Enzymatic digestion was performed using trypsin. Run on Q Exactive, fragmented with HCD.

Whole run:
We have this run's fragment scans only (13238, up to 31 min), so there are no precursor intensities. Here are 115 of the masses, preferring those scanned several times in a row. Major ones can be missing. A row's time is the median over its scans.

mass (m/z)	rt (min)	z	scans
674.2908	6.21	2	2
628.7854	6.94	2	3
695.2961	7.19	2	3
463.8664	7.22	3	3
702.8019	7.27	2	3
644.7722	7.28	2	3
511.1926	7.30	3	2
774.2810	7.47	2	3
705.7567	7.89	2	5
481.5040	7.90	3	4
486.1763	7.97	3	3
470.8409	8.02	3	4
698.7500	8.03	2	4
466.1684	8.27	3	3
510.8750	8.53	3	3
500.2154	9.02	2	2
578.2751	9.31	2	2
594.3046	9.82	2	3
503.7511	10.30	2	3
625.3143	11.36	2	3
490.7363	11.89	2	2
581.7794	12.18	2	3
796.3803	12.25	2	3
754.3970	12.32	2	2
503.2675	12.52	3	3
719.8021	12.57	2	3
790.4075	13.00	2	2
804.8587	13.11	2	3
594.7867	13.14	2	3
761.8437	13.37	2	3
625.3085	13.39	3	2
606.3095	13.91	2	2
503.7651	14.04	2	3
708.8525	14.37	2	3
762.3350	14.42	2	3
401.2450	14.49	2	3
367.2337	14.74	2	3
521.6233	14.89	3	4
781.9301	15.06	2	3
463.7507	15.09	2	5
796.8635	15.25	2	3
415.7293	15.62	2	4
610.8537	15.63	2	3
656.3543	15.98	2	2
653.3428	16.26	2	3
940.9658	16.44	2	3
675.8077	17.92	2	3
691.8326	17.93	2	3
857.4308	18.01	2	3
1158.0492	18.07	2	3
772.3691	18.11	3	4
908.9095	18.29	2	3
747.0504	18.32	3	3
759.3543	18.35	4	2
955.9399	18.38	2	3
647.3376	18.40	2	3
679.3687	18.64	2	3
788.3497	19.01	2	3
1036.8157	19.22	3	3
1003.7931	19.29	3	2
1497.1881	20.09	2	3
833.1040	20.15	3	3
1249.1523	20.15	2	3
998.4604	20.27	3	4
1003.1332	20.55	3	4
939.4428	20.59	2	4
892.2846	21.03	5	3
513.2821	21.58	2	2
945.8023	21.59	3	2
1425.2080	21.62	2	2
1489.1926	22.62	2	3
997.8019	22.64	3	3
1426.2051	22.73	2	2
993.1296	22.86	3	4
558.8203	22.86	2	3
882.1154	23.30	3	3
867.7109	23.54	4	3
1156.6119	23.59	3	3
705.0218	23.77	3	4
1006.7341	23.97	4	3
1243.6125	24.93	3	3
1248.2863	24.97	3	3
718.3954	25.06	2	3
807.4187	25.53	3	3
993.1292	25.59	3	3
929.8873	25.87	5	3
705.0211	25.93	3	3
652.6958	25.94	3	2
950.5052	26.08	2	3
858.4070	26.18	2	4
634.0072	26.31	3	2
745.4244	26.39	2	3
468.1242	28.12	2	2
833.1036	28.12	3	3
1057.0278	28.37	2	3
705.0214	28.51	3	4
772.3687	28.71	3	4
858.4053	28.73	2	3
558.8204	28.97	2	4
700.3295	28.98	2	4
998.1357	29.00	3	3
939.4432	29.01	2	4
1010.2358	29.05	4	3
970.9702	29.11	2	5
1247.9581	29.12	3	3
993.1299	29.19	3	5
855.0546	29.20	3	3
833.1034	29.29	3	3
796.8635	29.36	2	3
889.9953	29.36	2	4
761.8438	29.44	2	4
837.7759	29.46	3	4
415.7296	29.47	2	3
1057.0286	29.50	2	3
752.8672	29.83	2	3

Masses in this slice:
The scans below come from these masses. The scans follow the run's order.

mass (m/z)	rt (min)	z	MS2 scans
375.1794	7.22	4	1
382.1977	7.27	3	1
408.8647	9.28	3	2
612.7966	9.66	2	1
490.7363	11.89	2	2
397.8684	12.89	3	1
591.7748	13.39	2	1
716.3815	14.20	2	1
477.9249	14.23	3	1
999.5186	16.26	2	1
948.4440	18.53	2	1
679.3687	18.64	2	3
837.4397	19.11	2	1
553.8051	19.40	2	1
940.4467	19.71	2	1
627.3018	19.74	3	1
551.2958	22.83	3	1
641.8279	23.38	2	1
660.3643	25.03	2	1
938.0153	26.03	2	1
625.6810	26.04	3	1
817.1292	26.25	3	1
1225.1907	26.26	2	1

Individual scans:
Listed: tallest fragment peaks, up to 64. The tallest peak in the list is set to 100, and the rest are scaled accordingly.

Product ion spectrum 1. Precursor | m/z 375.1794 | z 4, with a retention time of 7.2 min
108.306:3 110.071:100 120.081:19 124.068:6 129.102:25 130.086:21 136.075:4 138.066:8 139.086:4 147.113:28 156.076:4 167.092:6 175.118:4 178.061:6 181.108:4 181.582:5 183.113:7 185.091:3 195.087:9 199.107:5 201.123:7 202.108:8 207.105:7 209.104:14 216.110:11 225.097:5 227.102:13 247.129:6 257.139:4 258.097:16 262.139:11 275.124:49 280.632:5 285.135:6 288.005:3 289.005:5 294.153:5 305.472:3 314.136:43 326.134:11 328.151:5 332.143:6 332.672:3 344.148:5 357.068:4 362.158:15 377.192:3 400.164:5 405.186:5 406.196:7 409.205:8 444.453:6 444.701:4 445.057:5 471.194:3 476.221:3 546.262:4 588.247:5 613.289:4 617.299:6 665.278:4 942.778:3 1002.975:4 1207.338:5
Fragment assignments: y1 +K = 147.11, y2 +D = 262.14, y3 +F = 409.21, y4 +H = 546.26, y5 +A = 617.30, y7++ +GH = 406.20, b2 +HH = 275.12, b2++ = 138.07, b3 +S = 362.16, b3++ = 181.58, b5 +PE = 588.25, y1-H2O = 129.10, y1-NH3 = 130.09, b3-H2O = 344.15, a2 = 247.13, int GH-CO = 167.09, int HA-CO = 181.11, int SP = 185.09, int GH = 195.09, int PE-CO = 199.11, int HA = 209.10, int HS = 225.10, int PE = 227.10, int HF-CO = 257.14, int HF = 285.14, int VGH = 294.15, int SPE = 314.14, int HFD = 400.16, int AHFD = 471.19, Imm-H = 110.07, Imm-F = 120.08
Suggested sequence: HHSPEVGHAHFDK
Reliability: 0.99
Other candidates: -

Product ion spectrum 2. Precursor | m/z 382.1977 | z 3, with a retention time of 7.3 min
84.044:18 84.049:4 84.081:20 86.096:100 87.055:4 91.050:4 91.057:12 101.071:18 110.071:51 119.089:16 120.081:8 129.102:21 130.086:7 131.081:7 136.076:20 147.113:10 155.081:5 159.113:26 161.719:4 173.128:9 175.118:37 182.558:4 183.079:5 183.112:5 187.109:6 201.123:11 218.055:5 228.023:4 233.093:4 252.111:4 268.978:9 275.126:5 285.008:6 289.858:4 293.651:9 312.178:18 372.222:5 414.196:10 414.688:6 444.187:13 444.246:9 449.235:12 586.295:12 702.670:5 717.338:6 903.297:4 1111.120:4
Fragment assignments: y1 +R = 175.12, y2 +H = 312.18, y3 +H = 449.24, y4 +H = 586.30, y4++ = 293.65, y5 +M = 717.34, b2 +LS = 201.12, y6-NH3++ = 414.69, b2-H2O = 183.11, a2 = 173.13, int SV-CO = 159.11, int SV = 187.11, int HH = 275.13, Imm-Q-NH3 = 84.04, Imm-L/I = 86.10, Imm-Q = 101.07, Imm-H = 110.07
Suggested sequence: LSVQMHHHR
Reliability: 0.99
Other candidates: -

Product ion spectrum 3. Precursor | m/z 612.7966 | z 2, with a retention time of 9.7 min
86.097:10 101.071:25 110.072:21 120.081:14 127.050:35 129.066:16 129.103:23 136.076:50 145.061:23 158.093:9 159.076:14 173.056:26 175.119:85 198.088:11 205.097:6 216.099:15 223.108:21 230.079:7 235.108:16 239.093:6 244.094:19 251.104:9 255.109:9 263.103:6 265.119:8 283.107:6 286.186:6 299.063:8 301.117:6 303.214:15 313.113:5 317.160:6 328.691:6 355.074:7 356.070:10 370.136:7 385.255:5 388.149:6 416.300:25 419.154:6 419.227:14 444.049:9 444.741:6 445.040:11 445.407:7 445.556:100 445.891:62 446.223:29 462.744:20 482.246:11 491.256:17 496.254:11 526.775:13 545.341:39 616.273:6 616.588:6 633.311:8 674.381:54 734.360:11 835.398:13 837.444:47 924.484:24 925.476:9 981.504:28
Fragment assignments: y1 +R = 175.12, y2 +K = 303.21, y3 +L = 416.30, y4 +E = 545.34, y5 +E = 674.38, y6 +Y = 837.44, y6++ = 419.23, y7 +S = 924.48, y7++ = 462.74, y8 +G = 981.50, y8++ = 491.26, y9++ +A = 526.78, b2 +GD = 173.06, b3 +A = 244.09, b4 +G = 301.12, b5 +S = 388.15, y1-NH3 = 158.09, y2-NH3 = 286.19, y5-H2O++ = 328.69, y8-H2O++ = 482.25, b4-H2O = 283.11, b5-H2O = 370.14, a2 = 145.06, a3 = 216.10, int AG-CO = 101.07, int AG = 129.07, int SY-CO = 223.11, int SY = 251.10, Imm-L/I = 86.10, Imm-Y = 136.08
Suggested sequence: GDAGSYEELKR
Reliability: 0.99
Other candidates: -

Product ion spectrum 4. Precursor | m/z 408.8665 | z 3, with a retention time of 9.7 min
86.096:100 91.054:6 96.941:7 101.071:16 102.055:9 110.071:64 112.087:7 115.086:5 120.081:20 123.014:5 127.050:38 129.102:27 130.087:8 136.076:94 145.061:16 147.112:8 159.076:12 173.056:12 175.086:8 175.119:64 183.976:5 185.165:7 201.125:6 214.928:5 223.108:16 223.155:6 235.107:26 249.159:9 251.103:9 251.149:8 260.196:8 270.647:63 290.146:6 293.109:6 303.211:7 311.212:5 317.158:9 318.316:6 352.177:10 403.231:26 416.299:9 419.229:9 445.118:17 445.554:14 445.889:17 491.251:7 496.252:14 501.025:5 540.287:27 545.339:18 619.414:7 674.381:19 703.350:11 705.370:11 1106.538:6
Same neutral mass as scan 3, in a different charge state and at about the same time. Recurring here: that scan's b2, y1, y2, y3, y4, y5, y6++ and y8++.
Fragment assignments: y1 +R = 175.12, y2 +K = 303.21, y3 +L = 416.30, y4 +E = 545.34, y5 +E = 674.38, y6++ +Y = 419.23, y8++ +GS = 491.25, b2 +GD = 173.06, a2 = 145.06, Imm-L/I = 86.10, Imm-E = 102.06, Imm-R-NH3 = 112.09, Imm-Y = 136.08
Suggested sequence: GDAGSYEELKR
Reliability: 0.99
Other candidates: -

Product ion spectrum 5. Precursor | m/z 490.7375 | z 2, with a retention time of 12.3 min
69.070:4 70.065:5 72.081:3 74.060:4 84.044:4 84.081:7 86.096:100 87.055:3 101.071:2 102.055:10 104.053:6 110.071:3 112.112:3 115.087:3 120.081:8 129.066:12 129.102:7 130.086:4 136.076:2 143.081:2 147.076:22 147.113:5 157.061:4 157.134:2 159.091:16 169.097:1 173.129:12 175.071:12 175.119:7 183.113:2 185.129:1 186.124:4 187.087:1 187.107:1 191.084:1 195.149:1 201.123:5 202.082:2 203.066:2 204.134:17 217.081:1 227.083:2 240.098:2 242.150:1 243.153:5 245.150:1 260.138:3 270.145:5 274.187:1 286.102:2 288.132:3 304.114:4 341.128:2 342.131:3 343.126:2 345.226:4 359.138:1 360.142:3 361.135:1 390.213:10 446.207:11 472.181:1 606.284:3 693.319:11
Fragment assignments: y1 +K = 147.11, y2 +G = 204.13, y3 +W = 390.21, y5 +DT = 606.28, y6 +S = 693.32, b2 +SS = 175.07, y1-H2O = 129.10, y1-NH3 = 130.09, y2-H2O = 186.12, y2-NH3 = 187.11, b2-H2O = 157.06, b3-H2O = 270.15, a2 = 147.08, int SI-CO = 173.13, int SI-H2O = 183.11, int SI = 201.12, int SD = 203.07, int DT = 217.08, int TW-CO = 260.14, int SDT-H2O = 286.10, int TW = 288.13, int SDT = 304.11, Imm-T = 74.06, Imm-K-NH3 = 84.08, Imm-L/I = 86.10, Imm-W = 159.09
Suggested sequence: SSISDTWGK
Reliability: 0.99
Other candidates: -

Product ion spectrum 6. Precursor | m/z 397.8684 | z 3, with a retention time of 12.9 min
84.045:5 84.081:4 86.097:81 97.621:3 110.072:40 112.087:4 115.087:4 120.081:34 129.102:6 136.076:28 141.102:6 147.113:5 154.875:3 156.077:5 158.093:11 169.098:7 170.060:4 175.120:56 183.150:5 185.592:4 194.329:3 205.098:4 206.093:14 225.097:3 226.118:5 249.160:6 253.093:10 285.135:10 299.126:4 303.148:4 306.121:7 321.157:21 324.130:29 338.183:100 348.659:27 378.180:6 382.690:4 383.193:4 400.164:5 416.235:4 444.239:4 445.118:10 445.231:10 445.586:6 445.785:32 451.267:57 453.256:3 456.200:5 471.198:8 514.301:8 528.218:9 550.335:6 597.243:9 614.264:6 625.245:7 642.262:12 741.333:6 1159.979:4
Fragment assignments: y1 +R = 175.12, y2 +Y = 338.18, y3 +I = 451.27, y4 +V = 550.34, b3 +ADH = 324.13, b4 +F = 471.20, b5 +G = 528.22, b6 +N = 642.26, b7 +V = 741.33, y1-NH3 = 158.09, y2-NH3 = 321.16, b3-H2O = 306.12, a6 = 614.26, int FG = 205.10, int DH-CO = 225.10, int DH = 253.09, int HF = 285.14, int DHF = 400.16, int HFGN = 456.20, Imm-L/I = 86.10, Imm-H = 110.07, Imm-R-NH3 = 112.09, Imm-F = 120.08, Imm-Y = 136.08
Suggested sequence: ADHFGNVIYR
Reliability: 0.99
Other candidates: -

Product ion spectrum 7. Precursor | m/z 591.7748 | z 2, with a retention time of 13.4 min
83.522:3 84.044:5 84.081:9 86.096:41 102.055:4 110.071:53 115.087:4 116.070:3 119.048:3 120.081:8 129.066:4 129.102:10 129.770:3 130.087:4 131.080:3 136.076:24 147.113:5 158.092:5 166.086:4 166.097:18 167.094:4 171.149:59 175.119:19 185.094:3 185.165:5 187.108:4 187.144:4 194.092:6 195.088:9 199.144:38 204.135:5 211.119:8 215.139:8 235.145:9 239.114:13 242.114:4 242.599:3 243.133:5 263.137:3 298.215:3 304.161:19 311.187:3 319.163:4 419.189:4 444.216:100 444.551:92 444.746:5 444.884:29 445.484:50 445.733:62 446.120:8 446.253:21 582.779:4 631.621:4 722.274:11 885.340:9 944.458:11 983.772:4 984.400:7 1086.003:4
Fragment assignments: y1 +R = 175.12, y2 +E = 304.16, y3 +D = 419.19, y6 +MGD = 722.27, y7 +Y = 885.34, y8 +V = 984.40, b2 +VV = 199.14, b3 +V = 298.22, y1-NH3 = 158.09, a2 = 171.15, precursor-H2O++ = 582.78, Imm-E-H2O = 84.04, Imm-E = 102.06, Imm-Y = 136.08
Suggested sequence: VVVYMGDDER
Reliability: 0.99
Other candidates: -

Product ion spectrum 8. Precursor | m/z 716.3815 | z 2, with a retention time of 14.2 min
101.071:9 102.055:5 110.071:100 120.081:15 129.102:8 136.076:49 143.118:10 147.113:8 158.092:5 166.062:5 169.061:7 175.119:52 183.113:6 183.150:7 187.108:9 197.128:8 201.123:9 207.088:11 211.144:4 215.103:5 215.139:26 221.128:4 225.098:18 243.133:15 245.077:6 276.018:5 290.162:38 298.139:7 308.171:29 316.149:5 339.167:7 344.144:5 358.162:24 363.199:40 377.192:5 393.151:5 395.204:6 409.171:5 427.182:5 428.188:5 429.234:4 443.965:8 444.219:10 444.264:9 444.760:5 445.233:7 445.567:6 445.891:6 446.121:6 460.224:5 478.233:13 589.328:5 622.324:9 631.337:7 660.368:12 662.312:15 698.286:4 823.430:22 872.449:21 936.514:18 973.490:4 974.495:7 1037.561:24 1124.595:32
Fragment assignments: y1 +R = 175.12, y5 = 589.33, y6 +A = 660.37, y7 +Y = 823.43, y8 +L = 936.51, y9 +T = 1037.56, y10 +S = 1124.60, y11++ +H = 631.34, b3 +GIH = 308.17, b4 +S = 395.20, y1-NH3 = 158.09, y11-H2O++ = 622.32, b3-H2O = 290.16, b4-H2O = 377.19, a2 = 143.12, int TV-H2O = 183.11, int VD-CO = 187.11, int TL-H2O = 197.13, int TV = 201.12, int HS-H2O = 207.09, int VD = 215.10, int TL = 215.14, int HS = 225.10, Imm-H = 110.07, Imm-Y = 136.08
Suggested sequence: GIHSTLYATVVDR
Reliability: 0.99
Other candidates: -

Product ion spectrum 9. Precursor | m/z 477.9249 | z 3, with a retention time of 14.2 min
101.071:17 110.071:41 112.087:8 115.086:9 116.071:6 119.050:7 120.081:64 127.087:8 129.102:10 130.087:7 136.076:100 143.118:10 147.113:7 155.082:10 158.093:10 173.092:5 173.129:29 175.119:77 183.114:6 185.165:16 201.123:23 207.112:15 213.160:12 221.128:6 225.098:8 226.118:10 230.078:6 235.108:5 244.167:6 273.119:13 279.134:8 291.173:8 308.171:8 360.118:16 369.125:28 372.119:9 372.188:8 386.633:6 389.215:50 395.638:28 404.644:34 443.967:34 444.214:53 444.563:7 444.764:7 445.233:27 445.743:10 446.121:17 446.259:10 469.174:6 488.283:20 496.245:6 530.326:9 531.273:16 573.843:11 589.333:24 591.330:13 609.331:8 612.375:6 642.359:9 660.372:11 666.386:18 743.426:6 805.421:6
Same neutral mass as scan 8, at another charge and at about the same time. Recurring here: scan 8's b3, y1, y5 and y6.
Fragment assignments: y1 +R = 175.12, y3 +VD = 389.22, y4 +V = 488.28, y5 +T = 589.33, y6 +A = 660.37, b3 +GIH = 308.17, b5 +ST = 496.25, b6 +L = 609.33, y1-NH3 = 158.09, y2-NH3 = 273.12, y3-NH3 = 372.19, y6-H2O = 642.36, y7-H2O = 805.42, b6-H2O = 591.33, a2 = 143.12, Imm-H = 110.07, Imm-R-NH3 = 112.09, Imm-Y = 136.08
Suggested sequence: GIHSTLYATVVDR
Reliability: 0.99
Other candidates: -

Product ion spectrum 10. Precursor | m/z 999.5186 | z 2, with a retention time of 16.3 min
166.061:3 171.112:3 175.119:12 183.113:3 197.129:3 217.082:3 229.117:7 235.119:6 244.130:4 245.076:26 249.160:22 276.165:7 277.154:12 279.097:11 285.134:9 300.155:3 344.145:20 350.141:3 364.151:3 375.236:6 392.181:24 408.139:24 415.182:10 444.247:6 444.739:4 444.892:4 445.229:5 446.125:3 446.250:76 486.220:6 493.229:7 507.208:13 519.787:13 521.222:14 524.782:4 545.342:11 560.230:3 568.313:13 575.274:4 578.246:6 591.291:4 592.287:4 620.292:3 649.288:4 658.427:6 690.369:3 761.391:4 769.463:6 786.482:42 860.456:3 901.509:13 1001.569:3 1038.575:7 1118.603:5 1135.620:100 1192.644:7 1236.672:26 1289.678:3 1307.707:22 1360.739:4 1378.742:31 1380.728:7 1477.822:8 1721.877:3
Fragment assignments: y1 +R = 175.12, y2 +T = 276.17, y3 +V = 375.24, y5 +GL = 545.34, y6 +L = 658.43, y7 +Q = 786.48, y8 +D = 901.51, y9 +H = 1038.58, y9++ = 519.79, y10 +P = 1135.62, y10++ = 568.31, y11 +T = 1236.67, y12 +A = 1307.71, y13 +A = 1378.74, y14 +V = 1477.82, y16 +DE = 1721.88, b2 +IY = 277.15, b3 +D = 392.18, b4 +E = 521.22, b5 +V = 620.29, y7-NH3 = 769.46, y10-NH3 = 1118.60, y13-H2O = 1360.74, a2 = 249.16, a4 = 493.23, int VA = 171.11, int DE-CO = 217.08, int EV = 229.12, int PH = 235.12, int AAT = 244.13, int DE = 245.08, int YD = 279.10, int EVA = 300.16, int DEV = 344.15, int YDE = 408.14, int DEVA = 415.18, int YDEV = 507.21, int PHDQL = 591.29
Suggested sequence: IYDEVAATPHDQLGLVTR
Reliability: 0.70
Other candidates: LYDEVAATPHDQLGLVTR (confidence 0.30)

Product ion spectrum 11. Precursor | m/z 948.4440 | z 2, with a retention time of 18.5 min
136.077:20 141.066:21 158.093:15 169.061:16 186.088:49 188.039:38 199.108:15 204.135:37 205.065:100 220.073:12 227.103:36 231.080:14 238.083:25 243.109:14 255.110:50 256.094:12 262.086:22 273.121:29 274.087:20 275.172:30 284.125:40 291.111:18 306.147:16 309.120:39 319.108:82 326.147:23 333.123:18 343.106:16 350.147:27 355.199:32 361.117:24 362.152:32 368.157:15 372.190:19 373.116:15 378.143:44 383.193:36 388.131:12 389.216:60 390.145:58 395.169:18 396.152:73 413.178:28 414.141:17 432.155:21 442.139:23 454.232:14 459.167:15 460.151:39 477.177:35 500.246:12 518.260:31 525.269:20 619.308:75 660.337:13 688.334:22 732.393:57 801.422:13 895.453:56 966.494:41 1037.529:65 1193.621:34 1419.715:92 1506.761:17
Fragment assignments: y2 +GK = 204.14, y3 +A = 275.17, y4 +N = 389.22, y5 +E = 518.26, y6 +T = 619.31, y7 +L = 732.39, y8 +Y = 895.45, y9 +A = 966.49, y10 +A = 1037.53, y12 +GV = 1193.62, y14 +PE = 1419.72, y15 +S = 1506.76, b2 +GM(+15.99) = 205.07, b3 +N = 319.11, b4 +A = 390.15, b5 +S = 477.18, y4-NH3 = 372.19, y5-H2O = 500.25, b2-CH4SO = 141.07, b3-CH4SO = 255.11, b4-CH4SO = 326.15, b4-NH3 = 373.12, b5-CH4SO = 413.18, b5-H2O = 459.17, b5-NH3 = 460.15, a3 = 291.11, a4 = 362.15, int NA-CO = 158.09, int NA = 186.09, int PE-CO = 199.11, int PE = 227.10, int NAG = 243.11, int M(+15.99)N = 262.09, int NAS = 273.12, int PEG = 284.13, int AAY = 306.15, int M(+15.99)NA = 333.12, int PEGV = 383.19, int PEGVA = 454.23, int PEGVAA = 525.27, Imm-Y = 136.08
Suggested sequence: GM(+15.99)NASPEGVAAYLTENAGK
Reliability: 0.99
Other candidates: -

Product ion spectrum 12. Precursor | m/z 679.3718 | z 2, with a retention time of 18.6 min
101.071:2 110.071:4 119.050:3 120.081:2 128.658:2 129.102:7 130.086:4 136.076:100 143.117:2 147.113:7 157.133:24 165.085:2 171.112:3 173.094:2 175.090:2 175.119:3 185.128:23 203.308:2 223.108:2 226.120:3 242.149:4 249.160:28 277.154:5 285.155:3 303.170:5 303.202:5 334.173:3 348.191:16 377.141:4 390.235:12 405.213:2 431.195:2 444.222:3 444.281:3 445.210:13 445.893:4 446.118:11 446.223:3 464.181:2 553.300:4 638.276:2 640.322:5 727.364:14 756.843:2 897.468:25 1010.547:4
Fragment assignments: y1 +K = 147.11, y3 +GV = 303.20, y4 +S = 390.24, y5 +Y = 553.30, y6 +S = 640.32, y7 +S = 727.36, y9 +GI = 897.47, y10 +I = 1010.55, b2 +AL = 185.13, b3 +Y = 348.19, y1-H2O = 129.10, y1-NH3 = 130.09, a2 = 157.13, int IG-CO = 143.12, int IG = 171.11, int LY-CO = 249.16, int LY = 277.15, int YIG = 334.17, Imm-Y = 136.08
Suggested sequence: ALYIGISSYSGVK
Reliability: 0.99
Other candidates: -

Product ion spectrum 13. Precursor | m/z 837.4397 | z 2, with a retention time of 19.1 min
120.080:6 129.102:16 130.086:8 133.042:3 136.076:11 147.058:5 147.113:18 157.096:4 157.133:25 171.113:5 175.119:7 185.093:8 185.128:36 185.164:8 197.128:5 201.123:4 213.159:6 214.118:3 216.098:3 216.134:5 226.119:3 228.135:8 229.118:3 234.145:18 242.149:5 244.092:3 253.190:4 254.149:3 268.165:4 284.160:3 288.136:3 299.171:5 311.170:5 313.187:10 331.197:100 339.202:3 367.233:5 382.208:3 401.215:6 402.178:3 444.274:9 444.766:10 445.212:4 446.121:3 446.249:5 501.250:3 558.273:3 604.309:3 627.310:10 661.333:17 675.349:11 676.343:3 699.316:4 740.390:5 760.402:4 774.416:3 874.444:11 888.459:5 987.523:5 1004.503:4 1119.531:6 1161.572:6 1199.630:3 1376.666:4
Fragment assignments: y1 +K = 147.11, y2 +S = 234.15, y3 +P = 331.20, y5 +C(+57.02)I = 604.31, y6 +G = 661.33, y7 +V = 760.40, y8 +N = 874.44, y9 +L = 987.52, y10 +C(+71.04) = 1161.57, y13 +GGT = 1376.67, b2 +LA = 185.13, y1-H2O = 129.10, y1-NH3 = 130.09, y2-H2O = 216.13, y3-H2O = 313.19, a2 = 157.13, int VG = 157.10, int LG = 171.11, int PS = 185.09, int NV = 214.12, int GGT = 216.10, int LN = 228.14, int ALG = 242.15, int C(+71.04)L = 288.14, int ALGG = 299.17, int C(+71.04)LN = 402.18, int C(+71.04)LNV = 501.25, Imm-C(cam) = 133.04
Suggested sequence: LALGGTC(+71.04)LNVGC(+57.02)IPSK
Reliability: 0.90
Other candidates: -

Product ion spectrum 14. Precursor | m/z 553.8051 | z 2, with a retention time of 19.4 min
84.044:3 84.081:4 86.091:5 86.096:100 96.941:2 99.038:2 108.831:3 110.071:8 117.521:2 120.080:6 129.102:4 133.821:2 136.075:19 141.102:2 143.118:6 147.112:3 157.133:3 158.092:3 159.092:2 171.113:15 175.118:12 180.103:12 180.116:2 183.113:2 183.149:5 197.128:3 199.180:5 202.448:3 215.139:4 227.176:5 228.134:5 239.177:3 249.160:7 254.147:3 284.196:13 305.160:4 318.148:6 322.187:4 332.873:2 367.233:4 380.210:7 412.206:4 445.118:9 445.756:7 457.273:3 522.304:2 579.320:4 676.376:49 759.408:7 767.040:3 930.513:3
Fragment assignments: y1 +R = 175.12, y2 +F = 322.19, y4 +SI = 522.30, y5 +G = 579.32, y6 +P = 676.38, y7++ +M(+15.99) = 412.21, b2 +IG = 171.11, b3 +I = 284.20, y1-NH3 = 158.09, y2-NH3 = 305.16, y7-CH4SO = 759.41, y7-CH4SO++ = 380.21, b4-CH4SO = 367.23, a2 = 143.12, int GIM(+15.99) = 318.15, Imm-L/I = 86.10, Imm-F = 120.08
Suggested sequence: IGIM(+15.99)PGSIFR
Reliability: 0.99
Other candidates: -

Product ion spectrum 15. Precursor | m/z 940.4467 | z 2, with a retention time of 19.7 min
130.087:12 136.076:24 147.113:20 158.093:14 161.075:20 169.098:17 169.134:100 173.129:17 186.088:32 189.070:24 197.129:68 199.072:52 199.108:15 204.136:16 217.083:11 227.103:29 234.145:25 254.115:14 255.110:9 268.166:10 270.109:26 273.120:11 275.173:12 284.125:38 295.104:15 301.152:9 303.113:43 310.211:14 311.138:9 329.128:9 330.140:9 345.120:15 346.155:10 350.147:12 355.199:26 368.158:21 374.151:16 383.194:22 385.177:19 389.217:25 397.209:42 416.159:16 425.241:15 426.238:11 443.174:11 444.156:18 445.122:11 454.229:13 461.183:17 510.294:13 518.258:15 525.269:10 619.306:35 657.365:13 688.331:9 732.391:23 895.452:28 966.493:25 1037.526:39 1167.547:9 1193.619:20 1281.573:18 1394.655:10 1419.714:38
Relative to scan 11, this peptide measures about 15.99 Da lighter. Recurring here: that scan's y5, y6, y7, y8, y9, y10, y12 and y14. Moved by the same mass: scan 11's b2 to 189.07, b3 to 303.11, b4 to 374.15, b5 to 461.18.
Fragment assignments: y1 +K = 147.11, y2 +G = 204.14, y3 +A = 275.17, y4 +N = 389.22, y5 +E = 518.26, y6 +T = 619.31, y7 +L = 732.39, y8 +Y = 895.45, y9 +A = 966.49, y10 +A = 1037.53, y12 +GV = 1193.62, y14 +PE = 1419.71, b2 +GM = 189.07, b3 +N = 303.11, b4 +A = 374.15, b5 +S = 461.18, y1-NH3 = 130.09, b5-H2O = 443.17, b5-NH3 = 444.16, a2 = 161.08, a4 = 346.16, int NAS-H2O = 255.11, int NAS = 273.12, int PEG = 284.13, int PEGV = 383.19, int PEGVA = 454.23, int PEGVAA = 525.27, Imm-Y = 136.08
Suggested sequence: GMNASPEGVAAYLTENAGK
Reliability: 0.99
Other candidates: -
Probable co-eluting peptide: DTAPVLDSDGSYFIYSK, charge 2, m/z 939.44; its peaks: b2 = 217.08, y2 = 234.15, y3 = 397.21, y4 = 510.29, y5 = 657.37, y11 = 1281.57, y12 = 1394.66

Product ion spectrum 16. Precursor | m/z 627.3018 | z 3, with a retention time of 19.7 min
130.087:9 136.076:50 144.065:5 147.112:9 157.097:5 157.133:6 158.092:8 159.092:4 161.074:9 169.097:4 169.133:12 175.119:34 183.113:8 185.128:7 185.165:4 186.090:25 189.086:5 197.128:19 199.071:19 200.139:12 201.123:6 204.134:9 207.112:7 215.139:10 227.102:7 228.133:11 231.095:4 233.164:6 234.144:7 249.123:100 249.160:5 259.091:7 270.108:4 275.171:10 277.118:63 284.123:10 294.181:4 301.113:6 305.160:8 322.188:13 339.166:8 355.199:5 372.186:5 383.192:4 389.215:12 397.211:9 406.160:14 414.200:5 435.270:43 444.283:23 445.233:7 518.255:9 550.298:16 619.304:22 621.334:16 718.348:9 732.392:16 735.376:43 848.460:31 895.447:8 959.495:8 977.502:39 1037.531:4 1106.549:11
The same neutral mass as scan 15, at another charge and at about the same time. Recurring here: scan 15's y2, y3, y4, y5, y6, y7, y8 and y10.
Fragment assignments: y1 +K = 147.11, y2 +G = 204.13, y3 +A = 275.17, y4 +N = 389.22, y5 +E = 518.26, y6 +T = 619.30, y7 +L = 732.39, y8 +Y = 895.45, y10 +AA = 1037.53, y1-NH3 = 130.09, y4-NH3 = 372.19, a2 = 161.07, Imm-Y = 136.08
Suggested sequence: GMNASPEGVAAYLTENAGK
Reliability: 0.99
Other candidates: -

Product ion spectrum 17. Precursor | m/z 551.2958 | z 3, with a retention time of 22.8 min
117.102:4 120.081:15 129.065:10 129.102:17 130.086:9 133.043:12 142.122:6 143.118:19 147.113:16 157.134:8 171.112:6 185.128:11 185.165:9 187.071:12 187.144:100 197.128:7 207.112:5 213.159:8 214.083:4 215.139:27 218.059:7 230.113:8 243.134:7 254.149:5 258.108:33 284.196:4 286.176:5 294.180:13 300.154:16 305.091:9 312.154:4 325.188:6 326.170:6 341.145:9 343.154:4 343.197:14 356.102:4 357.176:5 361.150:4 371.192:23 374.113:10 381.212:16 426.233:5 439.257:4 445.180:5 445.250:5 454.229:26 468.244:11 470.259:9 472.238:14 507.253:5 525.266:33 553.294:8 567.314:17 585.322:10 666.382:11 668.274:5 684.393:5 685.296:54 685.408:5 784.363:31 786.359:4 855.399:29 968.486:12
Fragment assignments: y1 +K = 147.11, y2 +F = 294.18, y3 +S = 381.21, y4 +S = 468.24, y5 +G = 525.27, y6 +C(+57.02) = 685.30, y6++ = 343.15, y7 +V = 784.36, y8 +A = 855.40, y9 +L = 968.49, b2 +TI = 215.14, b3 +A = 286.18, b4 +G = 343.20, b5 +E = 472.24, b6 +I = 585.32, b7 +V = 684.39, y1-H2O = 129.10, y1-NH3 = 130.09, y5-H2O = 507.25, y6-NH3 = 668.27, b2-H2O = 197.13, b4-H2O = 325.19, b5-H2O = 454.23, b6-H2O = 567.31, b7-H2O = 666.38, a2 = 187.14, int AG = 129.07, int AV-CO = 143.12, int IA-CO = 157.13, int AV = 171.11, int IA = 185.13, int IV-CO = 185.17, int GE = 187.07, int IV = 213.16, int C(+57.02)G = 218.06, int EI = 243.13, int AGE = 258.11, int VLA = 284.20, int GEI = 300.15, int C(+57.02)GS = 305.09, int IAGE = 371.19, Imm-F = 120.08, Imm-C(cam) = 133.04
Suggested sequence: TIAGEIVLAVC(+57.02)GSSFK
Reliability: 0.99
Other candidates: -

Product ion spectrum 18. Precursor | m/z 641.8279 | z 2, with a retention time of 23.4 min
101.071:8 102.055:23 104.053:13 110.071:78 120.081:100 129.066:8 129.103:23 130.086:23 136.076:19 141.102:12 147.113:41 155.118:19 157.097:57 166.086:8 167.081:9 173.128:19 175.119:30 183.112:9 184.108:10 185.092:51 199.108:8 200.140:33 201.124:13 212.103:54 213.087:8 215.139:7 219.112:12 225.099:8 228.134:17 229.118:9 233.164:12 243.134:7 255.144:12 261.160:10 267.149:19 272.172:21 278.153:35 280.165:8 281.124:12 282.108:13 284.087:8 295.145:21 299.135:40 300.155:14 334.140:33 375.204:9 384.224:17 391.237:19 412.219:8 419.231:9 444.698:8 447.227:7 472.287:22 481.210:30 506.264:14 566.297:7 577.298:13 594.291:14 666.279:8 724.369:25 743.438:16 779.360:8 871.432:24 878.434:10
Fragment assignments: y1 +K = 147.11, y2 +M = 278.15, y3 +I = 391.24, y4 +D = 506.26, y5 +A = 577.30, y6 +F = 724.37, y7 +F = 871.43, b2 +SP = 185.09, b3 +N = 299.14, b4 +I = 412.22, y1-H2O = 129.10, y1-NH3 = 130.09, b2-H2O = 167.08, b3-H2O = 281.12, b3-NH3 = 282.11, a2 = 157.10, a4 = 384.22, int ADI = 300.16, int FAD = 334.14, int NIF = 375.20, int FADI = 447.23, int FFAD = 481.21, Imm-M = 104.05, Imm-F = 120.08
Suggested sequence: SPNIFFADIMK
Reliability: 0.99
Other candidates: -

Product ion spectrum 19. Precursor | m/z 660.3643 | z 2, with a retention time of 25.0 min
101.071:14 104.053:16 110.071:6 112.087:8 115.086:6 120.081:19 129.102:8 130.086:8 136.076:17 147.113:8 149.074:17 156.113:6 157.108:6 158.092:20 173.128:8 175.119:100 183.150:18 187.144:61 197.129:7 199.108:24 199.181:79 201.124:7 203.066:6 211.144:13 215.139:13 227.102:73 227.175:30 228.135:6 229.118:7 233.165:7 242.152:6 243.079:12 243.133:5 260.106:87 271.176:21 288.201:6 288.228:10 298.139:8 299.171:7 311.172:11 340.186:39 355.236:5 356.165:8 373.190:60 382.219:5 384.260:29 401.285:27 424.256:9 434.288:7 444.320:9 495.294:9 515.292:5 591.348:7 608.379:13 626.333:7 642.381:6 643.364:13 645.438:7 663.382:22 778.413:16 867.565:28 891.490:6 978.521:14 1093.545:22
Fragment assignments: y1 +R = 175.12, y2 +L = 288.20, y3 +L = 401.29, y5 +FD = 663.38, y6 +D = 778.41, y7 +L = 891.49, y8 +S = 978.52, y9 +D = 1093.55, b2 +LL = 227.18, y1-H2O = 157.11, y1-NH3 = 158.09, y2-NH3 = 271.18, y3-NH3 = 384.26, a2 = 199.18, Imm-R-NH3 = 112.09, Imm-F = 120.08
Suggested sequence: LLDSLDFDLLR
Reliability: 0.99
Other candidates: -

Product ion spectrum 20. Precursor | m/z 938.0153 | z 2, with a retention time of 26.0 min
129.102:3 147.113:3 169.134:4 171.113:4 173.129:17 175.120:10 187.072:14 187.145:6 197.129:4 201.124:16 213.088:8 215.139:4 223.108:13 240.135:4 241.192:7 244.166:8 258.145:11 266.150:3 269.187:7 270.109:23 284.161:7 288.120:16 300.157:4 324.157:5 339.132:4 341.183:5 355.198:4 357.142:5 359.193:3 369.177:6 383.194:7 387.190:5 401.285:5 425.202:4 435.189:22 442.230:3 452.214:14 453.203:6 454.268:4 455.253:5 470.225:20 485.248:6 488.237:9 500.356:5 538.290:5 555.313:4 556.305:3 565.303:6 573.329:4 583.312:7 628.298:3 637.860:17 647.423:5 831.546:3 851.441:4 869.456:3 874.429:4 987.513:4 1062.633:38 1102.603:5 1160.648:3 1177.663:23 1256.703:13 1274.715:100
Fragment assignments: y1 +R = 175.12, y3 +LI = 401.29, y4 +V = 500.36, y5 +F = 647.42, y7 +AL = 831.55, y10 +GSS = 1062.63, y11 +N(+0.98) = 1177.66, y12 +P = 1274.72, y12++ = 637.86, b2 +SL = 201.12, b3 +G = 258.15, b4 +E = 387.19, b5 +T = 488.24, y12-H2O = 1256.70, b3-H2O = 240.14, b4-H2O = 369.18, b5-H2O = 470.23, b6-H2O = 583.31, a2 = 173.13, a4 = 359.19, int LG = 171.11, int GE = 187.07, int TI-CO = 187.15, int TI-H2O = 197.13, int PN(+0.98) = 213.09, int TI = 215.14, int PN(+0.98)G = 270.11, int GET = 288.12, int LGE = 300.16, int PN(+0.98)GS = 357.14, int IPN(+0.98)G = 383.19
Suggested sequence: SLGETIPN(+0.98)GSSALFVLIR
Reliability: 0.99
Other candidates: -

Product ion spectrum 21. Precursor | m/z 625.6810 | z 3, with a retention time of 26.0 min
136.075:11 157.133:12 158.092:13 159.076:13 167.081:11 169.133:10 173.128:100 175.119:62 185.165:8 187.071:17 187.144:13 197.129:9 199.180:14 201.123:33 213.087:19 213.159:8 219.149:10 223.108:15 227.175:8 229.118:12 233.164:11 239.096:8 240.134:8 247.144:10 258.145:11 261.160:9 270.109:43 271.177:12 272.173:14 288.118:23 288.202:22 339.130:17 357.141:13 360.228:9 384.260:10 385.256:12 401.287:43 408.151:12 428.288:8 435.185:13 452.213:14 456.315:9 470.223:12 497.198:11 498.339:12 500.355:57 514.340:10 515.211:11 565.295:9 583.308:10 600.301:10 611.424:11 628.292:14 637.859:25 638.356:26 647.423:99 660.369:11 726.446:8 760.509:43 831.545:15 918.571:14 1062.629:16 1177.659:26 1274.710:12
The same neutral mass as scan 20, at another charge and at about the same time. Recurring here: scan 20's y3, y4, y5, y7, y10, y11, y12 and y12++.
Fragment assignments: y1 +R = 175.12, y2 +I = 288.20, y3 +L = 401.29, y4 +V = 500.36, y5 +F = 647.42, y6 +L = 760.51, y7 +A = 831.55, y8 +S = 918.57, y10 +GS = 1062.63, y11 +N(+0.98) = 1177.66, y12 +P = 1274.71, y12++ = 637.86, b2 +SL = 201.12, b3 +G = 258.15, y1-NH3 = 158.09, y2-NH3 = 271.18, y3-NH3 = 384.26, b3-H2O = 240.13, b5-H2O = 470.22, b6-H2O = 583.31, a2 = 173.13, int SA = 159.08, int VL-CO = 185.17, int GE = 187.07, int LI-CO = 199.18, int PN(+0.98) = 213.09, int VL = 213.16, int FV-CO = 219.15, int LI = 227.18, int LF-CO = 233.16, int FV = 247.14, int LF = 261.16, int PN(+0.98)G = 270.11, int GET = 288.12, int PN(+0.98)GS = 357.14, int LFV = 360.23, int PN(+0.98)GSSA = 515.21, y12++ 13C = 638.36
Suggested sequence: SLGETIPN(+0.98)GSSALFVLIR
Reliability: 0.90
Other candidates: -

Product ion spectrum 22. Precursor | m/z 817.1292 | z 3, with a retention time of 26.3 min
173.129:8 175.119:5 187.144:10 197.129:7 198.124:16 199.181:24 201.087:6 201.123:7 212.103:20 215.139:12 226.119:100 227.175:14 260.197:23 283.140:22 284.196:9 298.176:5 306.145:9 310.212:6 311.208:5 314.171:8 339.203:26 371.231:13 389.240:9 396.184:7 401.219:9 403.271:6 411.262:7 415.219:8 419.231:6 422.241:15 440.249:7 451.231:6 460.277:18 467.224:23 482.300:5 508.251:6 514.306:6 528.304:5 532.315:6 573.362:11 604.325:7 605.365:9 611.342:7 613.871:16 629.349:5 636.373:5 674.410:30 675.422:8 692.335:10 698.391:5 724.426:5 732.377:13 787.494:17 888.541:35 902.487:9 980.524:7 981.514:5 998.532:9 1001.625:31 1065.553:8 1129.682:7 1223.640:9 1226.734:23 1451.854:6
Fragment assignments: y2 +LK = 260.20, y3 +E = 389.24, y4 +A = 460.28, y5 +L = 573.36, y6 +T = 674.41, y7 +I = 787.49, y8 +T = 888.54, y9 +L = 1001.63, y10 +Q = 1129.68, y11 +P = 1226.73, y11++ = 613.87, y14 +PGA = 1451.85, b2 +LL = 227.18, b3 +G = 284.20, b5 +FT = 532.32, b10 = 998.53, b13 +PGA = 1223.64, y3-H2O = 371.23, y11-NH3++ = 605.37, b5-H2O = 514.31, b7-H2O = 698.39, b10-H2O = 980.52, a2 = 199.18, int LT-CO = 187.14, int LT-H2O = 197.13, int PQ-CO = 198.12, int AE = 201.09, int PN = 212.10, int LT = 215.14, int PQ = 226.12, int PNA = 283.14, int GFT = 306.15, int LAE = 314.17, int PQL = 339.20, int TLAE = 415.22, int LGFT = 419.23, int PQLT = 440.25, int PGAPQ = 451.23, int PSPNA = 467.22, int PNAPGA = 508.25
Suggested sequence: LLGFTPSPNAPGAPQLTITLAELK
Reliability: 0.99
Other candidates: -
Probable co-eluting peptide: TVEEALEIANDTVYGLGAGVWSR, charge 3, m/z 817.41; its peaks: y1 = 175.12, b2 = 201.12, y5 = 604.33, y7 = 732.38, y9 = 902.49, y10 = 1065.55

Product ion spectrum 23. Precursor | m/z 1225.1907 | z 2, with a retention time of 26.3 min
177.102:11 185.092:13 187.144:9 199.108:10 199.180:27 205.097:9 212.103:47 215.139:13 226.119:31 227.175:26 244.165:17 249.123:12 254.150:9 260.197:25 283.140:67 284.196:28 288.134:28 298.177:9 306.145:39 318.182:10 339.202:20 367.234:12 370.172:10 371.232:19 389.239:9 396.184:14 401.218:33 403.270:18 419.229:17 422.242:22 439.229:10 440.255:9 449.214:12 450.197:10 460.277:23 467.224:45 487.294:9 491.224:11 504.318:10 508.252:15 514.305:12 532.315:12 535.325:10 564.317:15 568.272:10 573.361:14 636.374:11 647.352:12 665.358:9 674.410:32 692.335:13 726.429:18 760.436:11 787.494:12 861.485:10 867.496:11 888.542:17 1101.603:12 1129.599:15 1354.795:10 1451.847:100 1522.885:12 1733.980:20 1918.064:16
The same neutral mass as scan 22, in a different charge state and at about the same time. Recurring here: scan 22's y2, y3, y4, y5, y6, y7, y8 and y14.
Fragment assignments: y2 +LK = 260.20, y3 +E = 389.24, y4 +A = 460.28, y5 +L = 573.36, y6 +T = 674.41, y7 +I = 787.49, y8 +T = 888.54, y13 = 1354.80, y14 +P = 1451.85, y14++ = 726.43, y15 +A = 1522.89, y17 +PN = 1733.98, y17++ = 867.50, y19 +PS = 1918.06, b2 +LL = 227.18, b3 +G = 284.20, b5 +FT = 532.32, y3-H2O = 371.23, b5-H2O = 514.31, a2 = 199.18, a5 = 504.32, int APG = 226.12, int PNA = 283.14, int GFT-H2O = 288.13, int GFT = 306.15, int LGF = 318.18, int PQL = 339.20, int SPNA = 370.17, int LGFT = 419.23, int PSPNA = 467.22, int PNAPGA = 508.25, int PGAPQL = 564.32
Suggested sequence: LLGFTPSPNAPGAPQLTITLAELK
Reliability: 0.99
Other candidates: -

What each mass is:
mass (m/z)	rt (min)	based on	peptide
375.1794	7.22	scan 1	HHSPEVGHAHFDK
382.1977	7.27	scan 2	LSVQMHHHR
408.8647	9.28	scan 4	GDAGSYEELKR
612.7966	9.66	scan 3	GDAGSYEELKR
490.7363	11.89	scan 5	SSISDTWGK
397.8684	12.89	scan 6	ADHFGNVIYR
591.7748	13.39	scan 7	VVVYMGDDER
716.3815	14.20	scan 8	GIHSTLYATVVDR
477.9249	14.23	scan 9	GIHSTLYATVVDR
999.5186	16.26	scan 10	IYDEVAATPHDQLGLVTR (I or L uncertain)
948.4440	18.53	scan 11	GM(+15.99)NASPEGVAAYLTENAGK
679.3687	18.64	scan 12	ALYIGISSYSGVK
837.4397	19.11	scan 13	LALGGTC(+71.04)LNVGC(+57.02)IPSK
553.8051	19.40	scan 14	IGIM(+15.99)PGSIFR
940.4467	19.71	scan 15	GMNASPEGVAAYLTENAGK
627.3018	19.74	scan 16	GMNASPEGVAAYLTENAGK
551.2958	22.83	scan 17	TIAGEIVLAVC(+57.02)GSSFK
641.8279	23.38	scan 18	SPNIFFADIMK
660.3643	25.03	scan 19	LLDSLDFDLLR
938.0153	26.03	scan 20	SLGETIPN(+0.98)GSSALFVLIR
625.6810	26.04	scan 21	SLGETIPN(+0.98)GSSALFVLIR
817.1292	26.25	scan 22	LLGFTPSPNAPGAPQLTITLAELK
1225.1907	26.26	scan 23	LLGFTPSPNAPGAPQLTITLAELK